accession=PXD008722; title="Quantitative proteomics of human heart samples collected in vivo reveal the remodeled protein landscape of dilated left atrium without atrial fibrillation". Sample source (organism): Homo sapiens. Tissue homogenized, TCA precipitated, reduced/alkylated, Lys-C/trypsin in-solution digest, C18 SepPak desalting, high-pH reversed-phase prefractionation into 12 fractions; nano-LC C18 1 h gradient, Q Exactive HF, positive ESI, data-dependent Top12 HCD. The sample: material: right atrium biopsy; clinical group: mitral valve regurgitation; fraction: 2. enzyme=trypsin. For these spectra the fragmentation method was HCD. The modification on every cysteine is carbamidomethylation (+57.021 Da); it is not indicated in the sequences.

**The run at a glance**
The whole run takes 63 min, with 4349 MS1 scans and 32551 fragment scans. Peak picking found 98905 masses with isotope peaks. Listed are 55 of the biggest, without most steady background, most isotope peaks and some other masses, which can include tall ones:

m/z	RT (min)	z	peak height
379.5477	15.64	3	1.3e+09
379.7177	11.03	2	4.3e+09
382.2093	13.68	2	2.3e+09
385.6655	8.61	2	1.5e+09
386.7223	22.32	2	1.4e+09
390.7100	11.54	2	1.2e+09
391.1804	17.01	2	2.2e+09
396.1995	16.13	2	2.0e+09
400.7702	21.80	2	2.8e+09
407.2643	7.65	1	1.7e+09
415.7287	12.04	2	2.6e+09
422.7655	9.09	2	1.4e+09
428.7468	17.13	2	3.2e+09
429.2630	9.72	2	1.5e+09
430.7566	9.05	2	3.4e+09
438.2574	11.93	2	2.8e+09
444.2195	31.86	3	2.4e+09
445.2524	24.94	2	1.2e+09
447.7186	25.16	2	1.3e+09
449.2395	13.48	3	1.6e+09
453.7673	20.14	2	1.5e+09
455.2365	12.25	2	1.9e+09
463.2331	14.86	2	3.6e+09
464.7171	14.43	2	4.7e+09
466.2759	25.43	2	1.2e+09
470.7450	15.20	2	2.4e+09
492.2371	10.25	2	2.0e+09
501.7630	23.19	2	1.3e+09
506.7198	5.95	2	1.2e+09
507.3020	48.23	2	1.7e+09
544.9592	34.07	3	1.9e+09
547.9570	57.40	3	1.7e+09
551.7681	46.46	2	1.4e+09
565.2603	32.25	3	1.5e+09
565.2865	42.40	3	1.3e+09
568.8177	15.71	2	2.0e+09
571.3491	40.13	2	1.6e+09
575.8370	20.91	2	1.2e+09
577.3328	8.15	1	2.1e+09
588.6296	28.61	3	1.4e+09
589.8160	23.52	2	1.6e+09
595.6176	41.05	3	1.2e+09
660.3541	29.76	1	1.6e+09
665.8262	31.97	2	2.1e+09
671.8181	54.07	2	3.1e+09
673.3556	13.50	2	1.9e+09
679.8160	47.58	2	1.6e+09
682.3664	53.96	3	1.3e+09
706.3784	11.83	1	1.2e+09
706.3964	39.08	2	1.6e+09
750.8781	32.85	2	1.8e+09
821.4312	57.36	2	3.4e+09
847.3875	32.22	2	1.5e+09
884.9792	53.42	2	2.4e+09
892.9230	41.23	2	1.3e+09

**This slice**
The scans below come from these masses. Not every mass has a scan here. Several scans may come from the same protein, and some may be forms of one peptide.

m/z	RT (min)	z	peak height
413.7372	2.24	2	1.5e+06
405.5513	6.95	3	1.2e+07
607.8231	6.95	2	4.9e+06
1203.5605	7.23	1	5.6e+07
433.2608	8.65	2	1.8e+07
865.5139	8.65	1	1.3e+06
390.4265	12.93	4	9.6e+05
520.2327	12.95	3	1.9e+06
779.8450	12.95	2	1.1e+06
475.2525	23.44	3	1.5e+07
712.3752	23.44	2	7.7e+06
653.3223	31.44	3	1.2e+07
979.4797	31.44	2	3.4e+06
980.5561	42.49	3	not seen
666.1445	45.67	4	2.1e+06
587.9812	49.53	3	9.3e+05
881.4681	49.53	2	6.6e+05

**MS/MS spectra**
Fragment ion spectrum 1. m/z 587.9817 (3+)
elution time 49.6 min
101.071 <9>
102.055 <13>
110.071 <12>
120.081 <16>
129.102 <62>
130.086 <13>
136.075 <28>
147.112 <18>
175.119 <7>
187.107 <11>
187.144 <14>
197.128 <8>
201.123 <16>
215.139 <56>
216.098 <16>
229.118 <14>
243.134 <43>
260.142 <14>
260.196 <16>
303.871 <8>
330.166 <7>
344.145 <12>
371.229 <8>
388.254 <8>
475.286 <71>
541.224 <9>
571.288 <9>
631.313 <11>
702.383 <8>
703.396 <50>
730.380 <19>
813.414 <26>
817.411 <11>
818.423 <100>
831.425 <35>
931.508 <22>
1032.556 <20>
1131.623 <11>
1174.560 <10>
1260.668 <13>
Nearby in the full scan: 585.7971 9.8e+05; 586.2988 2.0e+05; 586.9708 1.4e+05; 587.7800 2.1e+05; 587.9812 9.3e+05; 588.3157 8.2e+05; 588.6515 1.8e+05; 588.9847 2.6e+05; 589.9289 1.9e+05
Possible peptides: {"LEMKEVTLDDISQIK": "99%"}
Protein: Titin (TTN, Q8WZ42)
Peak annotations: 101.071 is imm Q, 102.055 is imm E, 129.102 is y1-H2O, 130.086 is y1-NH3, 147.112 is y1, 201.123 is internal-VT, 215.139 is a2, 216.098 is internal-SQ, 229.118 is internal-EV, 243.134 is b2, 260.142 is internal-MK, 260.196 is y2, 330.166 is internal-EVT, 344.145 is internal-LDD, 371.229 is y3-NH3, 388.254 is y3, 475.286 is y4, 631.313 is b5, 702.383 is a6, 703.396 is y6, 730.380 is b6, 813.414 is b7-H2O, 818.423 is y7, 831.425 is b7, 931.508 is y8, 1032.556 is y9, 1131.623 is y10, 1174.560 is b10, 1260.668 is y11

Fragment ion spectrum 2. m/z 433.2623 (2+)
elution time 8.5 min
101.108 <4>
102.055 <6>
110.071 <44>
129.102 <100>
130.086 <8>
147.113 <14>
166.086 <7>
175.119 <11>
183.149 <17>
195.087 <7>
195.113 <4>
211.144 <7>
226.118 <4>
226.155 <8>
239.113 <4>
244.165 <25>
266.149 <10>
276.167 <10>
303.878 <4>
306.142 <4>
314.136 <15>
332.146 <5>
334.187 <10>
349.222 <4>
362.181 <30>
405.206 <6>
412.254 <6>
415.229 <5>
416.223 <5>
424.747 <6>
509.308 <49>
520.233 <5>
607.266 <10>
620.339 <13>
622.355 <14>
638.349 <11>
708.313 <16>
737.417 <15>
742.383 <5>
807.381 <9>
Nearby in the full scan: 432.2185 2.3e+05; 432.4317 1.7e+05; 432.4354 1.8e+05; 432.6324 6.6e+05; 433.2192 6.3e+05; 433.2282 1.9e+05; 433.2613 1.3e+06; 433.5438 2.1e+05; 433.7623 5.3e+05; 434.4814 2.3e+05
Possible peptides: {"KVEPPAPK": "99%"}
Protein: Titin (TTN, Q8WZ42)
Peak annotations: 101.108 is a1, 102.055 is imm E, 129.102 is y1-H2O, 130.086 is y1-NH3, 147.113 is y1, 211.144 is b2-NH3, 226.155 is y2-H2O, 244.165 is y2, 266.149 is internal-PPA, 412.254 is y4, 424.747 is prec-NH3(2+), 509.308 is y5, 620.339 is y6-H2O, 622.355 is b6, 638.349 is y6, 737.417 is y7

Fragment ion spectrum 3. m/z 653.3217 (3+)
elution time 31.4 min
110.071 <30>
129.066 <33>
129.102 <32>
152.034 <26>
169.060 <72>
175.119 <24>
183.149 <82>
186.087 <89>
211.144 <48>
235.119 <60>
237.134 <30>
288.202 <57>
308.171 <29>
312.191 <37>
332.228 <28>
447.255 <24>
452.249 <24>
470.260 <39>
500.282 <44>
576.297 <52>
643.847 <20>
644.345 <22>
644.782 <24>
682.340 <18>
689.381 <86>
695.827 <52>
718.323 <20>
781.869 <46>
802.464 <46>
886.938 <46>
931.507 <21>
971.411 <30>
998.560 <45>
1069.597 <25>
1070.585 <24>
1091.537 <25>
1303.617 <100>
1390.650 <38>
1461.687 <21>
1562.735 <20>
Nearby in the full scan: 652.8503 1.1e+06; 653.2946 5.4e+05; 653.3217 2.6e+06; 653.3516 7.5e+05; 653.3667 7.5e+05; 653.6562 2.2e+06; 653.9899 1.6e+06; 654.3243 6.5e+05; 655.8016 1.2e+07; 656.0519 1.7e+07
Possible peptides: {"GQPLTASPDCEIIEDGKK": "99%"}
Protein: Titin (TTN, Q8WZ42)
Peak annotations: 129.102 is y1-H2O, 169.060 is b2-NH3, 183.149 is internal-PL-CO, 186.087 is b2, 211.144 is internal-PL, 312.191 is internal-PLT, 332.228 is y3, 447.255 is y4, 470.260 is internal-PLTAS, 576.297 is y5, 689.381 is y6, 695.827 is y12(2+), 781.869 is y14(2+), 802.464 is y7, 886.938 is y16(2+), 931.507 is y8, 1091.537 is y9, 1303.617 is y11, 1390.650 is y12, 1461.687 is y13, 1562.735 is y14

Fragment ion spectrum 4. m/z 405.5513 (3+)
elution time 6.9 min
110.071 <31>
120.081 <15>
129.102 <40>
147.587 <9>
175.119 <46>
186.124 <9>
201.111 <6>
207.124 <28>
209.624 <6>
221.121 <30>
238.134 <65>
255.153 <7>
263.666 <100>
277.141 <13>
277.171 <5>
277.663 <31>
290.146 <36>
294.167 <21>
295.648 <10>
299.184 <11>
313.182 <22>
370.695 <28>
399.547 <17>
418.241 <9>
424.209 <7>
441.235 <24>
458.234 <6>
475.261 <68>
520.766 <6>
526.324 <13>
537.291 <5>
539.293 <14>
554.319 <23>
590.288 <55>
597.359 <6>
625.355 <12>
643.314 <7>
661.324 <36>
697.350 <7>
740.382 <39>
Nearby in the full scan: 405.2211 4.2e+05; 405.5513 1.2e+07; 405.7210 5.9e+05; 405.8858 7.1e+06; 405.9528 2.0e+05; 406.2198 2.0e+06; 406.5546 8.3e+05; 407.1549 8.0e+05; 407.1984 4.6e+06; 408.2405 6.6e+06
Possible peptides: {"HRFIADGKDR": "99%"}
Protein: Titin (TTN, Q8WZ42)
Peak annotations: 110.071 is imm H, 120.081 is imm F, 147.587 is b2(2+), 175.119 is y1, 186.124 is internal-GK, 201.111 is y3-NH3(2+), 209.624 is y3(2+), 221.121 is b3(2+), 238.134 is y4(2+), 277.141 is b2-NH3, 277.663 is b4(2+), 290.146 is y2, 294.167 is b2, 295.648 is y5(2+), 313.182 is b5(2+), 370.695 is b6(2+), 399.547 is prec-H2O(3+), 418.241 is y3, 424.209 is b3-NH3, 441.235 is b3, 458.234 is y4-NH3, 475.261 is y4, 520.766 is b9(2+), 526.324 is a4, 537.291 is b4-NH3, 539.293 is y9(2+), 554.319 is b4, 590.288 is y5, 597.359 is a5, 625.355 is b5, 643.314 is y6-H2O, 661.324 is y6, 740.382 is b6

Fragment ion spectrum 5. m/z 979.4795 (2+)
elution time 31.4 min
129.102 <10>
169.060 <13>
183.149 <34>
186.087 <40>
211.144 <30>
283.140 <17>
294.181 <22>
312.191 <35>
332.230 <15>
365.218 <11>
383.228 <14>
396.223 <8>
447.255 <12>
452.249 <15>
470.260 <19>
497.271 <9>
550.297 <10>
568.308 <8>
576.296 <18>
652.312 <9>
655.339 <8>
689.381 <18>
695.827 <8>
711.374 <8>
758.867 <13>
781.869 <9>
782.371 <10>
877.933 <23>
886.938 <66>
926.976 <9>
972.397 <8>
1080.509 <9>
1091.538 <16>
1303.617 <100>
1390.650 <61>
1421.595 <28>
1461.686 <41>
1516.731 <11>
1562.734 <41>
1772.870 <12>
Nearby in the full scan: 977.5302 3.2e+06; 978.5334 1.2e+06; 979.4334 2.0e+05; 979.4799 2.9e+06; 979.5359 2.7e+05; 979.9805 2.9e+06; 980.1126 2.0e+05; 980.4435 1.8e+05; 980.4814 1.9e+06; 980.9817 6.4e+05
The same neutral mass as scan 3, at another charge and at about the same time. Recurring here: scan 3's y9, y11, y12, y12(2+), y13, y14, y14(2+) and y16(2+).
Possible peptides: {"GQPLTASPDCEIIEDGKK": "99%"}
Protein: Titin (TTN, Q8WZ42)
Peak annotations: 129.102 is y1-H2O, 169.060 is b2-NH3, 183.149 is internal-PL-CO, 186.087 is b2, 211.144 is internal-PL, 283.140 is b3, 294.181 is internal-PLT-H2O, 312.191 is internal-PLT, 332.230 is y3, 383.228 is internal-PLTA, 396.223 is b4, 447.255 is y4, 470.260 is internal-PLTAS, 497.271 is b5, 550.297 is b6-H2O, 568.308 is b6, 576.296 is y5, 652.312 is y11(2+), 655.339 is b7, 689.381 is y6, 695.827 is y12(2+), 781.869 is y14(2+), 782.371 is y14(2+) iso1, 877.933 is y16-H2O(2+), 886.938 is y16(2+), 1091.538 is y9, 1303.617 is y11, 1390.650 is y12, 1461.686 is y13, 1562.734 is y14, 1772.870 is y16

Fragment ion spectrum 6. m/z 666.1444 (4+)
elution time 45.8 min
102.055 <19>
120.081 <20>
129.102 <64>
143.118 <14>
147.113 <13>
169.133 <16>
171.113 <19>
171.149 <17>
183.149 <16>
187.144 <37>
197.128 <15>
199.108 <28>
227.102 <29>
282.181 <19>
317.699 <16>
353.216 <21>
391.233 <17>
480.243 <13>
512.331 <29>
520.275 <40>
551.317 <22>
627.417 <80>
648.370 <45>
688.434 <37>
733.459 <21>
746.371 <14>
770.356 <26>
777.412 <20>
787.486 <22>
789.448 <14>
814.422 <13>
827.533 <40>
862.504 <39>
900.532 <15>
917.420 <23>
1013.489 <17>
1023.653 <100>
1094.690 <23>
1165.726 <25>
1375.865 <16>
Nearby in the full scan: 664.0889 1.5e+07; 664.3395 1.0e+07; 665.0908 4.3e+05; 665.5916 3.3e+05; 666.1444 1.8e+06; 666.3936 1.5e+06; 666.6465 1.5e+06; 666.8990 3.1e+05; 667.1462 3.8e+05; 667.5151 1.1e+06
Possible peptides: {"TIKPPPVEPEPTPIAAPVTVPVVGKK": "90%"}
Protein: Titin (TTN, Q8WZ42)
Peak annotations: 102.055 is imm E, 129.102 is y1-H2O, 147.113 is y1, 171.113 is internal-PT-CO, 187.144 is a2, 197.128 is b2-H2O, 199.108 is internal-PT, 227.102 is internal-EP, 282.181 is internal-PIA, 317.699 is b6(2+), 353.216 is internal-PIAA, 391.233 is internal-PPPV, 512.331 is y10(2+), 520.275 is internal-PPPVE, 551.317 is internal-PTPIAA, 627.417 is y6, 688.434 is y14(2+), 733.459 is b7, 787.486 is y16(2+), 827.533 is y8, 862.504 is b8, 900.532 is y18(2+), 1023.653 is y10, 1094.690 is y11, 1165.726 is y12, 1375.865 is y14

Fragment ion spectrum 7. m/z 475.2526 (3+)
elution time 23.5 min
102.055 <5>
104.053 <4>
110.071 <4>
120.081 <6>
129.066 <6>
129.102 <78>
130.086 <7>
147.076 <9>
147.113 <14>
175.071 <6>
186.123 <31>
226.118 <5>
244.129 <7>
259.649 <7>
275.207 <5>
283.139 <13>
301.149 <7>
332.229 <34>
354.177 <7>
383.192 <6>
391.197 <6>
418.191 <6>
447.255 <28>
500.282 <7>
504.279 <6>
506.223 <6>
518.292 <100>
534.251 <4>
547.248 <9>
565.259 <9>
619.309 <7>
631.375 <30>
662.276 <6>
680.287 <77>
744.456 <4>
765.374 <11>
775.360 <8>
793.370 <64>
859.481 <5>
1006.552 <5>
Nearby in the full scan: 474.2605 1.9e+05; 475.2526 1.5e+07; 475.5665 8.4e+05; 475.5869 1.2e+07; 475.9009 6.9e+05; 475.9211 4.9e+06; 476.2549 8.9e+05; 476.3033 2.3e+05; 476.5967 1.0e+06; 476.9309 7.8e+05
Possible peptides: {"SSDKFDIIADGKK": "99%"}
Protein: Titin (TTN, Q8WZ42)
Peak annotations: 120.081 is imm F, 129.102 is y1-H2O, 130.086 is y1-NH3, 147.076 is a2, 147.113 is y1, 175.071 is b2, 186.123 is internal-GK, 244.129 is internal-DK, 259.649 is y5(2+), 275.207 is y2, 301.149 is internal-DGK, 332.229 is y3, 391.197 is internal-DKF, 418.191 is b4, 447.255 is y4, 500.282 is y5-H2O, 504.279 is internal-KFDI, 506.223 is internal-DKFD, 518.292 is y5, 547.248 is b5-H2O, 565.259 is b5, 631.375 is y6, 662.276 is b6-H2O, 680.287 is b6, 744.456 is y7, 765.374 is a7, 775.360 is b7-H2O, 793.370 is b7, 859.481 is y8, 1006.552 is y9

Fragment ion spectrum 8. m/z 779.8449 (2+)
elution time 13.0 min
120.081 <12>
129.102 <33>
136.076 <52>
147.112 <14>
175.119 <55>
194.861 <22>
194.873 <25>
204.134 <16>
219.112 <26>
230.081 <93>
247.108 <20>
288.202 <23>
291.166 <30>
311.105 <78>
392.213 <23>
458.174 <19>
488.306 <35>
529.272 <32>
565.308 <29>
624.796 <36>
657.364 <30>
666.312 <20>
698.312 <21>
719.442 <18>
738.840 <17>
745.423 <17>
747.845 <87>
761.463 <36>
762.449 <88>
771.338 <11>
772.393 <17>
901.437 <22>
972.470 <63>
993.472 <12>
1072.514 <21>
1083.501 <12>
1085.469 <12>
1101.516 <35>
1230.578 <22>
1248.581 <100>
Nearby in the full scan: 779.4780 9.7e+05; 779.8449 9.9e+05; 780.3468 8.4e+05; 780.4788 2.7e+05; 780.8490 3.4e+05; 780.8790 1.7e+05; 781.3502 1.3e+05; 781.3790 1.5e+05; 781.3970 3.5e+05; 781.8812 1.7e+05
Possible peptides: {"YM[+15.9949]FEAEDKHTSGK": "99%"}
Protein: Titin (TTN, Q8WZ42)
Peak annotations: 120.081 is imm F, 129.102 is y1-H2O, 136.076 is imm Y, 147.112 is y1, 204.134 is y2, 247.108 is b2-CH4SO, 291.166 is y3, 311.105 is b2, 392.213 is y4, 458.174 is b3, 529.272 is y5, 624.796 is y11(2+), 657.364 is y6, 666.312 is y12-CH4SO(2+), 698.312 is y12(2+), 747.845 is prec-CH4SO(2+), 772.393 is y7, 901.437 is y8, 972.470 is y9, 1083.501 is y10-H2O, 1101.516 is y10, 1230.578 is y11-H2O, 1248.581 is y11

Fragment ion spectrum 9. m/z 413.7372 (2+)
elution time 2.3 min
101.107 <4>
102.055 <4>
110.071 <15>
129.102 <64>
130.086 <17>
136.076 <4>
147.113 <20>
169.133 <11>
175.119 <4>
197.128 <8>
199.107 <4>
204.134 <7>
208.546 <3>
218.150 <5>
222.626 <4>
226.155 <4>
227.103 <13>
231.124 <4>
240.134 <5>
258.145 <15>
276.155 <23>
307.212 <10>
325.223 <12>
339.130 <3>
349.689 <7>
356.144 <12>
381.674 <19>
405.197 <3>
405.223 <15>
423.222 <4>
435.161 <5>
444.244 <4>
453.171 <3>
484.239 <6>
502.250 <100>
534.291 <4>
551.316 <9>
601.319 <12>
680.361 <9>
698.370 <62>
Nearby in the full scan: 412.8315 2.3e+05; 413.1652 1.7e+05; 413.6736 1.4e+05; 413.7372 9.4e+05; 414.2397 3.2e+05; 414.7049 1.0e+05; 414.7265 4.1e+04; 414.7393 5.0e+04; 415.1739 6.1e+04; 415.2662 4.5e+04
Possible peptides: {"KPVPEEK": "99%"}
Protein: Titin (TTN, Q8WZ42)
Peak annotations: 101.107 is a1, 102.055 is imm E, 129.102 is y1-H2O, 130.086 is y1-NH3, 147.113 is y1, 169.133 is internal-PV-CO, 197.128 is internal-PV, 199.107 is internal-PE-CO, 226.155 is b2, 227.103 is internal-PE, 258.145 is y2-H2O, 276.155 is y2, 307.212 is b3-H2O, 325.223 is b3, 349.689 is y6(2+), 356.144 is internal-PEE, 405.197 is y3, 405.223 is prec-NH3(2+), 423.222 is internal-PVPE, 484.239 is y4-H2O, 502.250 is y4, 534.291 is b5-NH3, 551.316 is b5, 601.319 is y5, 680.361 is b6, 698.370 is y6

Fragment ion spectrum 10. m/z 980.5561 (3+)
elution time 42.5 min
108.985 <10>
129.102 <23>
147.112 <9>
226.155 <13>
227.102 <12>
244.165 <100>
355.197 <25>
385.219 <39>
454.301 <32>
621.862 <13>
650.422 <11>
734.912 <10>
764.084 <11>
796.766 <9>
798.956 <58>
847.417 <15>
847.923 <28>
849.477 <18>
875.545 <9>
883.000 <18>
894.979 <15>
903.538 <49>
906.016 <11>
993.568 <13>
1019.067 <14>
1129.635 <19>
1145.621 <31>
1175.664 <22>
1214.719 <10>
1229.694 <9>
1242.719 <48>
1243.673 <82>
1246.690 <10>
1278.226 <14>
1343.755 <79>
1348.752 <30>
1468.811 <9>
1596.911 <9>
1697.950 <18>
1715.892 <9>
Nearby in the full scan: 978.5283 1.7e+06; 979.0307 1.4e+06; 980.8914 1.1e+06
Possible peptides: {"RVEPPPKVPELPEKPAPEEVAPVPIPK": "99%"}
Protein: Titin (TTN, Q8WZ42)
Peak annotations: 129.102 is y1-H2O, 147.112 is y1, 226.155 is y2-H2O, 227.102 is internal-EP, 244.165 is y2, 355.197 is internal-PEK, 385.219 is b3, 454.301 is y4, 621.862 is b11(2+), 650.422 is y6, 734.912 is b13(2+), 798.956 is b14(2+), 849.477 is y16(2+), 875.545 is a8, 883.000 is b16(2+), 903.538 is b8, 906.016 is y17(2+), 1019.067 is y19(2+), 1129.635 is b10, 1145.621 is b21(2+), 1175.664 is y11, 1214.719 is a11, 1229.694 is y23(2+), 1242.719 is b11, 1243.673 is b23(2+), 1246.690 is y12, 1278.226 is y24(2+), 1343.755 is y13, 1348.752 is b25(2+), 1468.811 is b13, 1596.911 is b14, 1697.950 is y16

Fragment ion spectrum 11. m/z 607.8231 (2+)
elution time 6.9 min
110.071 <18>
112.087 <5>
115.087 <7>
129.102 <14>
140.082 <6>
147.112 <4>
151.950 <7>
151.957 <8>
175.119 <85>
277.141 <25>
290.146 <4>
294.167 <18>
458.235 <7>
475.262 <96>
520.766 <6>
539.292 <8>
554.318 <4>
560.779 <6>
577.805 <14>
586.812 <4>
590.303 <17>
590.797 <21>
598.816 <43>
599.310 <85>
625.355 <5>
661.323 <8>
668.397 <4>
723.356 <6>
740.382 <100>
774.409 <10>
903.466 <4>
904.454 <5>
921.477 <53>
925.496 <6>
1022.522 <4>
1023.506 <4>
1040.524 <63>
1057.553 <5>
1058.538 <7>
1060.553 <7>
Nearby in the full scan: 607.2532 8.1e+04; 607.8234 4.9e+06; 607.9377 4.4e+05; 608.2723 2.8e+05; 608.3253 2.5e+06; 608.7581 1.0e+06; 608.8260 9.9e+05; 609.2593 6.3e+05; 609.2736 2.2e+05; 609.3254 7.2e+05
Same neutral mass as scan 4, in a different charge state and at about the same time. Shared peaks include that scan's b5, b6, b9(2+), y1, y2, y4, y6 and y9(2+).
Possible peptides: {"HRFIADGKDR": "99%"}
Protein: Titin (TTN, Q8WZ42)
Peak annotations: 110.071 is imm H, 112.087 is imm R-NH3, 175.119 is y1, 277.141 is b2-NH3, 290.146 is y2, 294.167 is b2, 458.235 is y4-NH3, 475.262 is y4, 520.766 is b9(2+), 539.292 is y9(2+), 554.318 is b4, 598.816 is prec-H2O(2+), 599.310 is prec-NH3(2+), 625.355 is b5, 661.323 is y6, 723.356 is b6-NH3, 740.382 is b6, 774.409 is y7, 903.466 is y8-H2O, 904.454 is y8-NH3, 921.477 is y8, 925.496 is b8, 1022.522 is b9-H2O, 1023.506 is b9-NH3, 1040.524 is b9, 1060.553 is y9-NH3

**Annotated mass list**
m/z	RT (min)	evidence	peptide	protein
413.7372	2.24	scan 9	KPVPEEK	TTN
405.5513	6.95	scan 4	HRFIADGKDR	TTN
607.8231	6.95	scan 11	HRFIADGKDR	TTN
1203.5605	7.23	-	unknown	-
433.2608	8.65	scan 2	KVEPPAPK	TTN
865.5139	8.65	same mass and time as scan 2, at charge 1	KVEPPAPK	TTN
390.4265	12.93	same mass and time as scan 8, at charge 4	YM[+15.9949]FEAEDKHTSGK	TTN
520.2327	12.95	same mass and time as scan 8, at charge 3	YM[+15.9949]FEAEDKHTSGK	TTN
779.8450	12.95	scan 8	YM[+15.9949]FEAEDKHTSGK	TTN
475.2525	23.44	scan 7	SSDKFDIIADGKK	TTN
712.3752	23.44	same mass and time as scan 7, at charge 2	SSDKFDIIADGKK	TTN
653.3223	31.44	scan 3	GQPLTASPDCEIIEDGKK	TTN
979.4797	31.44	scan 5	GQPLTASPDCEIIEDGKK	TTN
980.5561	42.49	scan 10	RVEPPPKVPELPEKPAPEEVAPVPIPK	TTN
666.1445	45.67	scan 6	TIKPPPVEPEPTPIAAPVTVPVVGKK	TTN
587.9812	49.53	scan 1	LEMKEVTLDDISQIK	TTN
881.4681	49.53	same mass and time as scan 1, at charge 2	LEMKEVTLDDISQIK	TTN

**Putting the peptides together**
- Scans 1, 2, 3, 4, 5, 6, 7, 8, 9, 10 and 11: 9 peptides of Titin (TTN, Q8WZ42). These scans cover residues 10208-10242, 10249-10255, 11958-11983, 12091-12100, 12453-12465, 12557-12571, 12714-12731 and 12836-12848 of its 34350 residues.